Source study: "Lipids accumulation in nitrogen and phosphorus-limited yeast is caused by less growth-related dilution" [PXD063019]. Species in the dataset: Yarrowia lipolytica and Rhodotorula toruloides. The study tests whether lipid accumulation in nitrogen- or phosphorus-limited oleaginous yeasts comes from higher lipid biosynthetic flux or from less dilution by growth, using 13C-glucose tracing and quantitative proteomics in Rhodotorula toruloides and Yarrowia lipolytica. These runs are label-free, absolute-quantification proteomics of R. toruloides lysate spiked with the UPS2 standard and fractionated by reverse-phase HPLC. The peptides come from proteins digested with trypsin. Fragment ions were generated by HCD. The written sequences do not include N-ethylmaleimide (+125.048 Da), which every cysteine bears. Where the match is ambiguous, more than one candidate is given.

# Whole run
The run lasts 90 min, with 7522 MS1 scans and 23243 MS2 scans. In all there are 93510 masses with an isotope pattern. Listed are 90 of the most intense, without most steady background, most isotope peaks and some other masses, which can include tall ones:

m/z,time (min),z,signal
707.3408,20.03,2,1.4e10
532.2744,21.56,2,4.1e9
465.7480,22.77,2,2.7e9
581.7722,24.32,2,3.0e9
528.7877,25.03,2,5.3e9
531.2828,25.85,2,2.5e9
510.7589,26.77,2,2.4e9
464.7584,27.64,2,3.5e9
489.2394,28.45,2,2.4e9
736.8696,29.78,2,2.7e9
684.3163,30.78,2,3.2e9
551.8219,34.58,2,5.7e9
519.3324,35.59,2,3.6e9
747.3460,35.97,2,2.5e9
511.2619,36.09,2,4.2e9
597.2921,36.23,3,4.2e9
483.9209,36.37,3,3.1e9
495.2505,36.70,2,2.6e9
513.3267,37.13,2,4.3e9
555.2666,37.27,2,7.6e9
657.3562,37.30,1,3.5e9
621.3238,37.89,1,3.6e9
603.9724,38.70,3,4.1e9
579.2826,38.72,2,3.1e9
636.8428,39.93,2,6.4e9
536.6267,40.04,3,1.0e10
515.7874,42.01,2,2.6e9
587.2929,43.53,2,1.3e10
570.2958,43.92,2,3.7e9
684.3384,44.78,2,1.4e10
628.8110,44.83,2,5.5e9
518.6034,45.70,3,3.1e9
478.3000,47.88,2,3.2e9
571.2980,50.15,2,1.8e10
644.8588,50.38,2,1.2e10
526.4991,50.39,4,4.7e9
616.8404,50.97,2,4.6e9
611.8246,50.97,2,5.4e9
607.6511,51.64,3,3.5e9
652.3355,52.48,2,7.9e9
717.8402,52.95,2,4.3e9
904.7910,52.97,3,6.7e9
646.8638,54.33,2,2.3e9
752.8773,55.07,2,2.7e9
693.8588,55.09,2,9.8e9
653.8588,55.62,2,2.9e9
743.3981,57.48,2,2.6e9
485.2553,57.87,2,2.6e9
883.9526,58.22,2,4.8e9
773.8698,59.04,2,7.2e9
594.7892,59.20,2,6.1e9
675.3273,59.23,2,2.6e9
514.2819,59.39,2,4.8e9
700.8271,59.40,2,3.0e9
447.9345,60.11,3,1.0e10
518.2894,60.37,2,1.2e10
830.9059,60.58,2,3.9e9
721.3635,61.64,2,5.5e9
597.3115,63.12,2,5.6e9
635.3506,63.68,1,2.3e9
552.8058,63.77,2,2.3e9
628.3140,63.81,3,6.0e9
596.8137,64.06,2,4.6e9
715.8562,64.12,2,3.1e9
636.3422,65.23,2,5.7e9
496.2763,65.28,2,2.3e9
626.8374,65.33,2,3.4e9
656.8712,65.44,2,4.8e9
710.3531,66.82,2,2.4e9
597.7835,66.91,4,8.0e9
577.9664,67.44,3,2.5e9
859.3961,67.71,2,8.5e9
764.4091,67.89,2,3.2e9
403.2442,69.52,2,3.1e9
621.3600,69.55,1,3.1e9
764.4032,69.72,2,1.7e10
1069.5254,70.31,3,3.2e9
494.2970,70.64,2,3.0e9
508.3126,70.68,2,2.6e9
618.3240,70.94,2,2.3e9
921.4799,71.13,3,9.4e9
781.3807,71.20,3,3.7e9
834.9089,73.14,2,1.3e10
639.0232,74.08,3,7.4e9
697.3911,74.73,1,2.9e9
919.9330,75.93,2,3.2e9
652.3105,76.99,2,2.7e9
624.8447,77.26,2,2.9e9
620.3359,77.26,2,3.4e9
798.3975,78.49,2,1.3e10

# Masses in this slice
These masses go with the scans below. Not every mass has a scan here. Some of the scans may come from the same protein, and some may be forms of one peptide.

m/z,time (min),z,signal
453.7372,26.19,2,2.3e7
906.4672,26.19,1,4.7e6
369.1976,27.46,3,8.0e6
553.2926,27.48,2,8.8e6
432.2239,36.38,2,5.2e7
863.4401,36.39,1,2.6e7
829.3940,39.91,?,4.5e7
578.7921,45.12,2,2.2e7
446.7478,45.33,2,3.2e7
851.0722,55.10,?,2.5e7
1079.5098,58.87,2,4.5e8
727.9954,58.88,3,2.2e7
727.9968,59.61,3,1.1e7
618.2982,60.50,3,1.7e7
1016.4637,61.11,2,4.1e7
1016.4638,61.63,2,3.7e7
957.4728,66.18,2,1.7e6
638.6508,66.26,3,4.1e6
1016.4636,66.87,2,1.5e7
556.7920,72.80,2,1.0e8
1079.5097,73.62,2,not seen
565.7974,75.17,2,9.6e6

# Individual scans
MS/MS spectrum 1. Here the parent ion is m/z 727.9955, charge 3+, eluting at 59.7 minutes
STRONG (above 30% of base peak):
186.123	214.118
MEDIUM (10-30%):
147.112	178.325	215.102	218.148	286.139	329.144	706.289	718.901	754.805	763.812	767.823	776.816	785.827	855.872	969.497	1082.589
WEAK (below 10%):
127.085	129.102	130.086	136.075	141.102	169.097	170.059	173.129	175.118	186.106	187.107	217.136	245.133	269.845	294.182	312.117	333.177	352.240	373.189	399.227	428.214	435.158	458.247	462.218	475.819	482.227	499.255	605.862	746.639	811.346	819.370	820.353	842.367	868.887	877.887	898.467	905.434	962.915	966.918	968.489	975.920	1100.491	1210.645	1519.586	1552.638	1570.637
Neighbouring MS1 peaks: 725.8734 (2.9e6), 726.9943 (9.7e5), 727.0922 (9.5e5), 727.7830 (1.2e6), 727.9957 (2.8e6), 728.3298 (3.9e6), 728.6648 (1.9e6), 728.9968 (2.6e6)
Candidate: NVDVALPSATQNELDEEDAK + an aluminium ion in place of three protons (+23.958 Da) (site open)
Probability correct: 0.90
From: Glutamate dehydrogenase (AAT19DRAFT_12248, A0A2T0AFQ8)
Assigned peaks:
147.112 y1
218.148 y2
333.177 y3
462.218 y4
706.289 y6
819.370 y7
1570.637 y14
785.827 y14^2
842.367 y15^2
877.887 y16^2
214.118 b2
329.144 b3
428.214 b4
499.255 b5
968.489 b10
129.102 y1-18
130.086 y1-17
1552.638 y14-18
776.816 y14-18^2
868.887 y16-18^2
975.920 y18-18^2
312.117 b3-17
482.227 b5-17
186.123 a2
187.107 int VD-28
215.102 int VD
286.139 int DVA

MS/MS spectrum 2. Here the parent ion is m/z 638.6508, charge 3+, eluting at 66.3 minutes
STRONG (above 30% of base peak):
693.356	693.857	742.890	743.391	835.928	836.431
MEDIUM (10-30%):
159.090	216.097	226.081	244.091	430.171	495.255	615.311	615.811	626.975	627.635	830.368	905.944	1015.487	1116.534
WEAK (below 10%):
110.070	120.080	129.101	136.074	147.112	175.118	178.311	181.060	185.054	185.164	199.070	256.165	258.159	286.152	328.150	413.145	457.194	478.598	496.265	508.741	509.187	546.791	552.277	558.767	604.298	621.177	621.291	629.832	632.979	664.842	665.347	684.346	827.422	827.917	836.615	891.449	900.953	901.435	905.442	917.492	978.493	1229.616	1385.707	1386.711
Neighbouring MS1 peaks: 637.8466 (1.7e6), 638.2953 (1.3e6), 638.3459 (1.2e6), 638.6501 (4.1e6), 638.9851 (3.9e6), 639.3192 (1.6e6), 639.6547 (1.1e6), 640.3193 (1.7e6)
Candidate: NEWVGVLTGKGYDFGGSK
Probability correct: 0.99
From: Glutamate dehydrogenase (AAT19DRAFT_12248, A0A2T0AFQ8)
Assigned peaks:
147.112 y1
495.255 y5
830.368 y8
1015.487 y10
1116.534 y11
558.767 y11^2
1229.616 y12
615.311 y12^2
664.842 y13^2
1385.707 y14
693.356 y14^2
742.890 y15^2
835.928 y16^2
244.091 b2
430.171 b3
129.101 y1-18
684.346 y14-18^2
827.422 y16-17^2
891.449 y17-18^2
226.081 b2-18
413.145 b3-17
216.097 a2
632.979 prec-17^3
256.165 int VGV
258.159 int WV-28
286.152 int WV
120.080 F immonium
136.074 Y immonium
159.090 W immonium
665.347 y13^2 isotope
693.857 y14^2 isotope
827.917 y16-17^2 isotope
1386.711 y14 isotope

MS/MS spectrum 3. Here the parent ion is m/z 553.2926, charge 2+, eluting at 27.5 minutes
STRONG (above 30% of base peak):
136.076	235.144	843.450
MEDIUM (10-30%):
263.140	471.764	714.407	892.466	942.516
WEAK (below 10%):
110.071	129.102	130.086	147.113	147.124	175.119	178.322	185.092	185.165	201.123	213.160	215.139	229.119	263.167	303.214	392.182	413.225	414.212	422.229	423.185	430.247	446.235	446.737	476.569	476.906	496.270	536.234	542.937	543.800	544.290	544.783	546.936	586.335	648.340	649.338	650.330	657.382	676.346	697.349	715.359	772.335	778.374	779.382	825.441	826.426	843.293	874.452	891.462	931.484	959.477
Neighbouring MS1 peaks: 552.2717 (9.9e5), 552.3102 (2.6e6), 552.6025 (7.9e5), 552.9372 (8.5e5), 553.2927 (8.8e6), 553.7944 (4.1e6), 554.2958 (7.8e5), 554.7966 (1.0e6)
Candidate: YVEGARPWK
Probability correct: 0.99
From: Glutamate dehydrogenase (AAT19DRAFT_12248, A0A2T0AFQ8)
Assigned peaks:
147.113 y1
430.247 y3
657.382 y5
714.407 y6
843.450 y7
422.229 y7^2
942.516 y8
471.764 y8^2
263.140 b2
392.182 b3
676.346 b6
959.477 b8
129.102 y1-18
130.086 y1-17
413.225 y3-17
825.441 y7-18
826.426 y7-17
235.144 a2
931.484 a8
544.290 prec-18^2
544.783 prec-17^2
201.123 int VE-28
229.119 int VE
414.212 int EGAR
136.076 Y immonium

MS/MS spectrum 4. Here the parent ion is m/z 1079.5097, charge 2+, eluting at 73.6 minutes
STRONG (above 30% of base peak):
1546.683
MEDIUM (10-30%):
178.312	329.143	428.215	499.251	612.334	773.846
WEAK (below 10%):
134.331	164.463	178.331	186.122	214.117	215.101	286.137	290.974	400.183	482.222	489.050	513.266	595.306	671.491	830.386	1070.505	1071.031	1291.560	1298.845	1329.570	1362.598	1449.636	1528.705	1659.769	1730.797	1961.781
Compared with scan 1, this peptide measures about 23.96 Da lighter. Recurring here: that scan's b2, b3, b4 and b5. Moved by the same mass, divided by the ion's charge: scan 1's y14 to 1546.683, y14^2 to 773.846, y15^2 to 830.386.
Candidate: NVDVALPSATQNELDEEDAK
Probability correct: 0.90
From: Glutamate dehydrogenase (AAT19DRAFT_12248, A0A2T0AFQ8)
Assigned peaks:
1291.560 y11
1362.598 y12
1449.636 y13
1546.683 y14
773.846 y14^2
1659.769 y15
830.386 y15^2
1730.797 y16
214.117 b2
329.143 b3
428.215 b4
499.251 b5
612.334 b6
482.222 b5-17
595.306 b6-17
186.122 a2
1070.505 prec-18^2
215.101 int VD
286.137 int DVA

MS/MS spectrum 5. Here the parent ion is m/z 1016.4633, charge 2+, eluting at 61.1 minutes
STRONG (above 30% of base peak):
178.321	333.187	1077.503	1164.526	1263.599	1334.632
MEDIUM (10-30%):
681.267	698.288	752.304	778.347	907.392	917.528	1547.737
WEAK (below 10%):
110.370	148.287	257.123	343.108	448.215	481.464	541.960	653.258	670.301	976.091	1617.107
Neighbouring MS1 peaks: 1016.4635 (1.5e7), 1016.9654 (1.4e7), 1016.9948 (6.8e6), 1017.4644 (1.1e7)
Candidate: AANCGGVAVSGLEMAQN(+0.98)SAR
Probability correct: 0.98
From: Glutamate dehydrogenase (AAT19DRAFT_12248, A0A2T0AFQ8)
Assigned peaks:
333.187 y3
448.215 y4
778.347 y7
907.392 y8
1077.503 y10
1164.526 y11
1263.599 y12
1334.632 y13
1547.737 y16
257.123 b3
698.288 b7
681.267 b7-17
752.304 b8-17
343.108 int NC

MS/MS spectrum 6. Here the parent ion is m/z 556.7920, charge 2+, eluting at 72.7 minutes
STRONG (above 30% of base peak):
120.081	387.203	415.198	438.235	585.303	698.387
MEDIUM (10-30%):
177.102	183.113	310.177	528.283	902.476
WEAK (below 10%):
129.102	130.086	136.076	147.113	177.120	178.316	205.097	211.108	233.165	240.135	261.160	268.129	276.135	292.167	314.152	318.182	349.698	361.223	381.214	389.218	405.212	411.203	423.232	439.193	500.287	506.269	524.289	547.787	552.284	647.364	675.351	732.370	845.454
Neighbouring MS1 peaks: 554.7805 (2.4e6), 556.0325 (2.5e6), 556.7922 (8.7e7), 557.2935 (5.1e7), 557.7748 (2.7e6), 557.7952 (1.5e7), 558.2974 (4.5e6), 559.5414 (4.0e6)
Candidate: (-18.01)-EVGFLFGAYK
Probability correct: 0.75
From: Glutamate dehydrogenase (AAT19DRAFT_12248, A0A2T0AFQ8), if the peptide is right
Assigned peaks:
147.113 y1
310.177 y2
381.214 y3
438.235 y4
585.303 y5
698.387 y6
349.698 y6^2
845.454 y7
423.232 y7^2
902.476 y8
211.108 b2
268.129 b3
415.198 b4
528.283 b5
675.351 b6
732.370 b7
129.102 y1-18
130.086 y1-17
292.167 y2-18
183.113 a2
240.135 a3
387.203 a4
500.287 a5
547.787 prec-18^2
177.102 int GF-28
205.097 int GF
233.165 int FL-28
261.160 int FL
276.135 int FGA
318.182 int GFL
389.218 int LFGA
120.081 F immonium
136.076 Y immonium

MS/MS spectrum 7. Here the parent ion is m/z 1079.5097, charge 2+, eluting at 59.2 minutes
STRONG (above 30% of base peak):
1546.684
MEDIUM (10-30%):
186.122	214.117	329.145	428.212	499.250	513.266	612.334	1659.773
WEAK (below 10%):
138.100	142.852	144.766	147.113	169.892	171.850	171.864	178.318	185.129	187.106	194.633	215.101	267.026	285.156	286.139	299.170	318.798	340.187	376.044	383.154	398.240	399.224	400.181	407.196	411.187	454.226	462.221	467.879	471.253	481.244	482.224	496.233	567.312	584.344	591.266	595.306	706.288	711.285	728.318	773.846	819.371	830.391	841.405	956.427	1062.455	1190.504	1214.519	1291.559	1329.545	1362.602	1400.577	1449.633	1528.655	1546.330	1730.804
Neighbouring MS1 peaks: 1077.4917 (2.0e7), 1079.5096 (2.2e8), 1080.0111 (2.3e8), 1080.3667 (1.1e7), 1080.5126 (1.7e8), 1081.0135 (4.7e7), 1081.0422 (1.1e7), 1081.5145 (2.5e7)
Same precursor as scan 4, but 14 min earlier. Shared peaks include that scan's y11, y12, y13, y14, y14^2, y15, y15^2 and y16.
Candidate: NVDVALPSATQNELDEEDAK
Probability correct: 0.99
From: Glutamate dehydrogenase (AAT19DRAFT_12248, A0A2T0AFQ8)
Assigned peaks:
147.113 y1
462.221 y4
591.266 y5
706.288 y6
819.371 y7
1062.455 y9
1190.504 y10
1291.559 y11
1362.602 y12
1449.633 y13
1546.684 y14
773.846 y14^2
1659.773 y15
830.391 y15^2
1730.804 y16
214.117 b2
329.145 b3
428.212 b4
499.250 b5
612.334 b6
411.187 b4-17
481.244 b5-18
482.224 b5-17
595.306 b6-17
186.122 a2
471.253 a5
185.129 int AL
187.106 int VD-28
215.101 int VD
286.139 int DVA
399.224 int DVAL

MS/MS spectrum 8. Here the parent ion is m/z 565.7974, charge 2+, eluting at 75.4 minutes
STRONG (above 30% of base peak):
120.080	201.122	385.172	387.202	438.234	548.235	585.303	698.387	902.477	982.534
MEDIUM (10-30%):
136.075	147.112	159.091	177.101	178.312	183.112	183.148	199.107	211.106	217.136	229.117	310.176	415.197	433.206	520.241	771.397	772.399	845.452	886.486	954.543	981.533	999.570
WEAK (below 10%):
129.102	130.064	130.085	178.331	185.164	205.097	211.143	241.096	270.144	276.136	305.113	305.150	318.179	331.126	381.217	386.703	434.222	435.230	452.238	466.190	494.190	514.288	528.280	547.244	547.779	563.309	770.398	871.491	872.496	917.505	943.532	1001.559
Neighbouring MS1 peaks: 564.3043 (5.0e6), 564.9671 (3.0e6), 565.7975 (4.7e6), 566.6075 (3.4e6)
Candidate: EVGFLFGAYK
Probability correct: 0.99
From: Glutamate dehydrogenase (AAT19DRAFT_12248, A0A2T0AFQ8)
Assigned peaks:
147.112 y1
310.176 y2
381.217 y3
438.234 y4
585.303 y5
698.387 y6
845.452 y7
902.477 y8
1001.559 y9
229.117 b2
433.206 b4
129.102 y1-18
130.085 y1-17
211.106 b2-18
415.197 b4-18
528.280 b5-18
201.122 a2
177.101 int GF-28
205.097 int GF
276.136 int FGA
318.179 int GFL
120.080 F immonium
136.075 Y immonium

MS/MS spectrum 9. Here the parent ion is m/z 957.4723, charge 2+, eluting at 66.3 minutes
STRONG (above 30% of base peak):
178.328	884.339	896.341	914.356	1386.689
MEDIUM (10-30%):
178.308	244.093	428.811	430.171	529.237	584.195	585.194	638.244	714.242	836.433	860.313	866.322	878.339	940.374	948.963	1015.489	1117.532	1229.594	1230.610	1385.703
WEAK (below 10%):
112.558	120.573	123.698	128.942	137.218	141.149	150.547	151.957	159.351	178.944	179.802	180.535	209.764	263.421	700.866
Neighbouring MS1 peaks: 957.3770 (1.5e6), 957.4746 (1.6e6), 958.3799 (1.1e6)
Same neutral mass as scan 2, in a different charge state and at about the same time. The peaks in common include that scan's b2, b3, y10, y12 and y14.
Candidate: NEWVGVLTGKGYDFGGSK
Probability correct: 0.90
From: Glutamate dehydrogenase (AAT19DRAFT_12248, A0A2T0AFQ8)
Assigned peaks:
1015.489 y10
1229.594 y12
1385.703 y14
244.093 b2
430.171 b3
529.237 b4
948.963 prec-17^2

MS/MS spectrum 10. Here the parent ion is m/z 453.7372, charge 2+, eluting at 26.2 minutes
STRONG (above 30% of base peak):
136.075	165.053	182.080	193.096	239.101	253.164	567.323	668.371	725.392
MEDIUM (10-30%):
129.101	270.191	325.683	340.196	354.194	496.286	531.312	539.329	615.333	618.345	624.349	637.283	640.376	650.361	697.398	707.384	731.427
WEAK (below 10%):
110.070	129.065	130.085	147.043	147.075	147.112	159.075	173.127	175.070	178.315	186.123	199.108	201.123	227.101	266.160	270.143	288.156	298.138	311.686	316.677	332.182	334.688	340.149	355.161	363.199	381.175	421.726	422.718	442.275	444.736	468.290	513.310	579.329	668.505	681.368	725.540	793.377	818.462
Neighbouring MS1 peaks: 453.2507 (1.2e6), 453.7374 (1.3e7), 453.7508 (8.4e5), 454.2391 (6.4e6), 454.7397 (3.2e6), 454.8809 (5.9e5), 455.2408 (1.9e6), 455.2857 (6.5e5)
Candidate: IRPEATGY
Probability correct: 0.99
From: Glutamate dehydrogenase (AAT19DRAFT_12248, A0A2T0AFQ8)
Assigned peaks:
182.080 y1
239.101 y2
340.149 y3
637.283 y6
793.377 y7
270.191 b2
496.286 b4
567.323 b5
668.371 b6
334.688 b6^2
725.392 b7
363.199 b7^2
253.164 b2-17
650.361 b6-18
325.683 b6-18^2
707.384 b7-18
354.194 b7-18^2
468.290 a4
539.329 a5
640.376 a6
697.398 a7
159.075 int TG
199.108 int PE-28
227.101 int PE
298.138 int PEA
136.075 Y immonium

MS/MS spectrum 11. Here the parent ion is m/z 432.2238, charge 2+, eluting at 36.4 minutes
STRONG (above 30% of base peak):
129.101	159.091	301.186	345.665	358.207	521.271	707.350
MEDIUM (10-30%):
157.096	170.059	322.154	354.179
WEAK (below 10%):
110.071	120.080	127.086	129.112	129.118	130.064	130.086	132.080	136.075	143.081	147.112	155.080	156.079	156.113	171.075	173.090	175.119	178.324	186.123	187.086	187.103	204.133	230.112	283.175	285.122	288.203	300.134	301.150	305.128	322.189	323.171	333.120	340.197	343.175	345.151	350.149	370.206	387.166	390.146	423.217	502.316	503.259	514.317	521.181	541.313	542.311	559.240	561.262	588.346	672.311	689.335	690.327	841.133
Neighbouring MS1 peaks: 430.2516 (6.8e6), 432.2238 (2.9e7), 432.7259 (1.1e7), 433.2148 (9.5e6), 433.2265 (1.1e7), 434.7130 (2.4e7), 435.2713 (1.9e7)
Candidate: GVWYGPGK
Probability correct: 0.99
From: Glutamate dehydrogenase (AAT19DRAFT_12248, A0A2T0AFQ8)
Assigned peaks:
147.112 y1
204.133 y2
301.186 y3
358.207 y4
521.271 y5
707.350 y6
354.179 y6^2
157.096 b2
343.175 b3
130.086 y1-17
186.123 y2-18
283.175 y3-18
340.197 y4-18
690.327 y6-17
345.665 y6-17^2
129.101 a2
423.217 prec-18^2
127.086 int GP-28
155.080 int GP
322.154 int WY-28
350.149 int WY
136.075 Y immonium
159.091 W immonium

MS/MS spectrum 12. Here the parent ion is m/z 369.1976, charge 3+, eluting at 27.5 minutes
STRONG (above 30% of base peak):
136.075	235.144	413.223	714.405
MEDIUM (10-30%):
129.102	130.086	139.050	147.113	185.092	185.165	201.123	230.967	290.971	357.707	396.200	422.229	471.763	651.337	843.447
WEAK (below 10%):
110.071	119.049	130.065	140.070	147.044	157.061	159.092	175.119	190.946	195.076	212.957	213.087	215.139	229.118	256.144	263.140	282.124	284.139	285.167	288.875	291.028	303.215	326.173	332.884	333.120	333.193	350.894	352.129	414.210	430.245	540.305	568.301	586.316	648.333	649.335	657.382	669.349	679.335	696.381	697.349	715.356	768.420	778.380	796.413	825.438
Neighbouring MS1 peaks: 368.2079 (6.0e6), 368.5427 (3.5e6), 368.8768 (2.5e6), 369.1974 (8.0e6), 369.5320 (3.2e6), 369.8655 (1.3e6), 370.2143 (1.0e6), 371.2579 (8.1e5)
Same neutral mass as scan 3, in a different charge state and at about the same time. Shared peaks include scan 3's b2, y1, y3, y5, y6, y7, y7^2 and y8^2.
Candidate: YVEGARPWK
Probability correct: 0.99
From: Glutamate dehydrogenase (AAT19DRAFT_12248, A0A2T0AFQ8)
Assigned peaks:
147.113 y1
333.193 y2
430.245 y3
657.382 y5
714.405 y6
357.707 y6^2
843.447 y7
422.229 y7^2
471.763 y8^2
263.140 b2
129.102 y1-18
130.086 y1-17
413.223 y3-17
285.167 y4-17^2
825.438 y7-18
235.144 a2
201.123 int VE-28
229.118 int VE
256.144 int PW-28
284.139 int PW
414.210 int EGAR
136.075 Y immonium
159.092 W immonium

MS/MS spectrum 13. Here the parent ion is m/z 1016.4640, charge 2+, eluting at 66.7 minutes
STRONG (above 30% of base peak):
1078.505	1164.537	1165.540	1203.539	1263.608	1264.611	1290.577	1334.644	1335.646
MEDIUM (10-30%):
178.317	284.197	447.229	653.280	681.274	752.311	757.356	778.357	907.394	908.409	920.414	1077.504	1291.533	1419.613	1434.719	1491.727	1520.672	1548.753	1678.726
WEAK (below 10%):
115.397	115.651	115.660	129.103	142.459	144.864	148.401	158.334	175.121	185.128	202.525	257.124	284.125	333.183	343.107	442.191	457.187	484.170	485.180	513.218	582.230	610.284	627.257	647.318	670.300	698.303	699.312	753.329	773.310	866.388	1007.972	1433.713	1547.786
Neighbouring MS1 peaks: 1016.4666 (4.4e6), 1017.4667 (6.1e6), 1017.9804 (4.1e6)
The same precursor as scan 5, but 6 min later. A modification may sit on another residue here, which would move the fragments between the two sites. The peaks in common include that scan's b7, y3, y7, y8, y10, y11, y12 and y13.
Candidate: AANCGGVAVSGLEMAQ(+0.98)NSAR
Probability correct: 0.90
Could also be: AANCGGVAVSGLEMAQN(+0.98)SAR 0.10
Same sequence; the site is what is uncertain.
From: Glutamate dehydrogenase (AAT19DRAFT_12248, A0A2T0AFQ8)
Assigned peaks (first sequence):
175.121 y1
333.183 y3
447.229 y4
647.318 y6
778.357 y7
907.394 y8
1077.504 y10
1164.537 y11
1263.608 y12
1334.644 y13
1433.713 y14
1547.786 y16
257.124 b3
485.180 b4
698.303 b7
681.274 b7-17
752.311 b8-17
457.187 a4
670.300 a7
1007.972 prec-17^2
343.107 int CGG
1165.540 y11 isotope
1434.719 y14 isotope

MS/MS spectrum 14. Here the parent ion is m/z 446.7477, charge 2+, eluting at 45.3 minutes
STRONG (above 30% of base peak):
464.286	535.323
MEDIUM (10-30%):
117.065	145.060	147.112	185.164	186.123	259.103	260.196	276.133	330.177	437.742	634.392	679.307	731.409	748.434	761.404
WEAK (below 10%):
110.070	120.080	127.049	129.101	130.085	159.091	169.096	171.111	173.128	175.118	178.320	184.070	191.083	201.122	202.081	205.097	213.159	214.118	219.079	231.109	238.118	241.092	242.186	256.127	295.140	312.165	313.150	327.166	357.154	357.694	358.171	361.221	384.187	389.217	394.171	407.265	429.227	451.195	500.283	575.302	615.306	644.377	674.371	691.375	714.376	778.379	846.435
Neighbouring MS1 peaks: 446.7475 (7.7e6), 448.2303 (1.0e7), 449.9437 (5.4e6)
Candidate: GSNVAGFLK
Probability correct: 0.99
From: Glutamate dehydrogenase (AAT19DRAFT_12248, A0A2T0AFQ8)
Assigned peaks:
147.112 y1
260.196 y2
407.265 y3
464.286 y4
535.323 y5
634.392 y6
748.434 y7
145.060 b2
259.103 b3
358.171 b4
129.101 y1-18
130.085 y1-17
242.186 y2-18
731.409 y7-17
127.049 b2-18
241.092 b3-18
117.065 a2
231.109 a3
330.177 a4
437.742 prec-18^2
171.111 int VA
184.070 int SN-18
186.123 int NV-28
202.081 int SN
205.097 int GF
214.118 int NV
276.133 int AGF
389.217 int AGFL
120.080 F immonium

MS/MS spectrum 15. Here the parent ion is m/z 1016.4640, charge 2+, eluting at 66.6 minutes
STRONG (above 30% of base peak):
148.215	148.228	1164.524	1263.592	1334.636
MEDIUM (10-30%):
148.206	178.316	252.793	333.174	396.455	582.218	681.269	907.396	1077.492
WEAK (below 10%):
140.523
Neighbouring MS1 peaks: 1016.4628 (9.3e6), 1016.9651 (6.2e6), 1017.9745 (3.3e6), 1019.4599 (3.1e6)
Same precursor as scan 13 and at about the same time. A modification may sit on another residue here, which would move the fragments between the two sites. Shared peaks include scan 13's y8, y10, y11, y12 and y13.
Candidate: AANCGGVAVSGLEMAQN(+0.98)SAR
Probability correct: 0.55
Could also be: AANCGGVAVSGLEMAQ(+0.98)NSAR 0.30
Same sequence; the site is what is uncertain.
From: Glutamate dehydrogenase (AAT19DRAFT_12248, A0A2T0AFQ8)
Assigned peaks (first sequence):
907.396 y8
1077.492 y10
1164.524 y11
1263.592 y12
1334.636 y13
681.269 b7-17

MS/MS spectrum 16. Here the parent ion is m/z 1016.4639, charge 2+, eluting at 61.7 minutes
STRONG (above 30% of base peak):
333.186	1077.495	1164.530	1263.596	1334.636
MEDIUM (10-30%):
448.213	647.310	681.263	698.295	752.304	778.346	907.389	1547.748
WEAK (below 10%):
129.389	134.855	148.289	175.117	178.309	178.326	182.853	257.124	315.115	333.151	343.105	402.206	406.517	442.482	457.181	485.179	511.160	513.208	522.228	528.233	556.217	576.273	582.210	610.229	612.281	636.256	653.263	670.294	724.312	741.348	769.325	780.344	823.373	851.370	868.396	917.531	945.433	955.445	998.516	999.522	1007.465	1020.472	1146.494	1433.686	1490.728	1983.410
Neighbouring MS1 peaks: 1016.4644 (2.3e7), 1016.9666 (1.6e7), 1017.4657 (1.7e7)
The same precursor as scan 13, but 5 min earlier. A modification may sit on another residue here, which would move the fragments between the two sites. The peaks in common include that scan's y6, y7, y8, y10, y11, y12, y13 and y14.
Candidate: AANCGGVAVSGLEMAQN(+0.98)SAR
Probability correct: 0.99
From: Glutamate dehydrogenase (AAT19DRAFT_12248, A0A2T0AFQ8)
Assigned peaks:
175.117 y1
333.186 y3
448.213 y4
576.273 y5
647.310 y6
778.346 y7
907.389 y8
1020.472 y9
1077.495 y10
1164.530 y11
1263.596 y12
1334.636 y13
1433.686 y14
1490.728 y15
1547.748 y16
945.433 y18^2
257.124 b3
485.179 b4
698.295 b7
769.325 b8
868.396 b9
681.263 b7-17
752.304 b8-17
851.370 b9-17
670.294 a7
1007.465 prec-18^2
343.105 int NC

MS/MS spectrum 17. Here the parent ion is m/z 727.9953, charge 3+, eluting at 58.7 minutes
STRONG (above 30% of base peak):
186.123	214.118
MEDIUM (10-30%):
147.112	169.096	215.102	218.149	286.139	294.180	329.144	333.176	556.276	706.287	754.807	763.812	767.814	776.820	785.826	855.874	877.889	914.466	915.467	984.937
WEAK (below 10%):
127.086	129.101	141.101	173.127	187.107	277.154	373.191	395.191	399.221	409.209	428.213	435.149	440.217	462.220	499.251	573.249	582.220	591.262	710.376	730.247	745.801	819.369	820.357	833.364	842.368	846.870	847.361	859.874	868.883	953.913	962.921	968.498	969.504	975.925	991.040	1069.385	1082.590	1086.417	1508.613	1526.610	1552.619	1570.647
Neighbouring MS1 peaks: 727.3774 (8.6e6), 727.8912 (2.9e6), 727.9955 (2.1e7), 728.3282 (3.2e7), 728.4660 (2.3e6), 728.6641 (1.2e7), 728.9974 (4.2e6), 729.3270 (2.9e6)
Same precursor as scan 1. Shared peaks include that scan's y3, y4, y6, y7, y14, y14^2, y15^2 and y16^2.
Candidate: NVDVALPSATQNELDEEDAK and an aluminium ion in place of three protons (+23.958 Da), position not fixed by the fragments
Probability correct: 0.90
From: Glutamate dehydrogenase (AAT19DRAFT_12248, A0A2T0AFQ8)
Assigned peaks:
147.112 y1
218.149 y2
333.176 y3
462.220 y4
591.262 y5
706.287 y6
819.369 y7
1086.417 y9
1570.647 y14
785.826 y14^2
842.368 y15^2
877.889 y16^2
984.937 y18^2
214.118 b2
329.144 b3
428.213 b4
499.251 b5
968.498 b10
129.101 y1-18
573.249 y5-18
1069.385 y9-17
1552.619 y14-18
776.820 y14-18^2
833.364 y15-18^2
868.883 y16-18^2
975.925 y18-18^2
186.123 a2
187.107 int VD-28
215.102 int VD
286.139 int DVA
399.221 int DVAL

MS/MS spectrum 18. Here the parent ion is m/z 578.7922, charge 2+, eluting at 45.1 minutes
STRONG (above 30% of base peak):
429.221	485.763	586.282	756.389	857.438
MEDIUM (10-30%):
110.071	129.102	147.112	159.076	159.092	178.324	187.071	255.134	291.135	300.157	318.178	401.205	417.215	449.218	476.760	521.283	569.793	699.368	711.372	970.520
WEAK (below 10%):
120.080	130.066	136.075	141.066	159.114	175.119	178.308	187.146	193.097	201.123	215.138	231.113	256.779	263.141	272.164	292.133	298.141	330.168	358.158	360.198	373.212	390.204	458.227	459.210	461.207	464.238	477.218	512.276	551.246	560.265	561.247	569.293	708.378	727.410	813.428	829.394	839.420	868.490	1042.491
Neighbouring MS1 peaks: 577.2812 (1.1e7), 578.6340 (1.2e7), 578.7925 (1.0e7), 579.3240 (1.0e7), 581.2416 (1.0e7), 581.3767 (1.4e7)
Candidate: N(+0.98)ALTGLHMGGGK
Probability correct: 0.99
From: Glutamate dehydrogenase (AAT19DRAFT_12248, A0A2T0AFQ8)
Assigned peaks:
147.112 y1
318.178 y4
449.218 y5
586.282 y6
699.368 y7
756.389 y8
857.438 y9
429.221 y9^2
970.520 y10
485.763 y10^2
521.283 y11^2
187.071 b2
300.157 b3
401.205 b4
458.227 b5
708.378 b7
839.420 b8
129.102 y1-18
476.760 y10-18^2
512.276 y11-18^2
159.076 a2
272.164 a3
373.212 a4
569.793 prec-18^2
187.146 int LT-28
215.138 int LT
110.071 H immonium

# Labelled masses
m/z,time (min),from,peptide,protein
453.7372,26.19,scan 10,IRPEATGY,Glutamate dehydrogenase (A0A2T0AFQ8)
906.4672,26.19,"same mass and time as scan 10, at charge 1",IRPEATGY,Glutamate dehydrogenase (A0A2T0AFQ8)
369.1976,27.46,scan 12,YVEGARPWK,Glutamate dehydrogenase (A0A2T0AFQ8)
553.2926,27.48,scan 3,YVEGARPWK,Glutamate dehydrogenase (A0A2T0AFQ8)
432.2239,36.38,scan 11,GVWYGPGK,Glutamate dehydrogenase (A0A2T0AFQ8)
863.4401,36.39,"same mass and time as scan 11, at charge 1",GVWYGPGK,Glutamate dehydrogenase (A0A2T0AFQ8)
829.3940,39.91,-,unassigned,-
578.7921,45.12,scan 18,N(+0.98)ALTGLHMGGGK,Glutamate dehydrogenase (A0A2T0AFQ8)
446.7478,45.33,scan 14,GSNVAGFLK,Glutamate dehydrogenase (A0A2T0AFQ8)
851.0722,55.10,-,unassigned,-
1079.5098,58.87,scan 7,NVDVALPSATQNELDEEDAK,Glutamate dehydrogenase (A0A2T0AFQ8)
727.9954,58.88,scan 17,NVDVALPSATQNELDEEDAK with an aluminium ion in place of three protons (+23.958 Da) (unlocalised),Glutamate dehydrogenase (A0A2T0AFQ8)
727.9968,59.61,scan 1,NVDVALPSATQNELDEEDAK with an aluminium ion in place of three protons (+23.958 Da) (unlocalised),Glutamate dehydrogenase (A0A2T0AFQ8)
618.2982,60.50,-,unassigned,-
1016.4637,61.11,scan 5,AANCGGVAVSGLEMAQN(+0.98)SAR,Glutamate dehydrogenase (A0A2T0AFQ8)
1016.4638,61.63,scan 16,AANCGGVAVSGLEMAQN(+0.98)SAR,Glutamate dehydrogenase (A0A2T0AFQ8)
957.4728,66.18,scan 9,NEWVGVLTGKGYDFGGSK,Glutamate dehydrogenase (A0A2T0AFQ8)
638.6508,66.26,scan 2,NEWVGVLTGKGYDFGGSK,Glutamate dehydrogenase (A0A2T0AFQ8)
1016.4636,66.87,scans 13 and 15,AANCGGVAVSGLEMAQ(+0.98)NSAR (site uncertain),Glutamate dehydrogenase (A0A2T0AFQ8)
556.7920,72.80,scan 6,(-18.01)-EVGFLFGAYK (uncertain),"Glutamate dehydrogenase (A0A2T0AFQ8), if the peptide is right"
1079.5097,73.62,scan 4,NVDVALPSATQNELDEEDAK,Glutamate dehydrogenase (A0A2T0AFQ8)
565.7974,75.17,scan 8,EVGFLFGAYK,Glutamate dehydrogenase (A0A2T0AFQ8)

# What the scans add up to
- Scans 1, 2, 3, 4, 5, 7, 8, 9, 10, 11, 12, 13, 14, 15, 16, 17 and 18: 9 peptides of Glutamate dehydrogenase (AAT19DRAFT_12248, A0A2T0AFQ8). These scans cover residues 98-109, 156-165, 169-194, 287-295, 299-318, 355-382 and 424-432 of its 444 residues. Scan 6 may belong here too.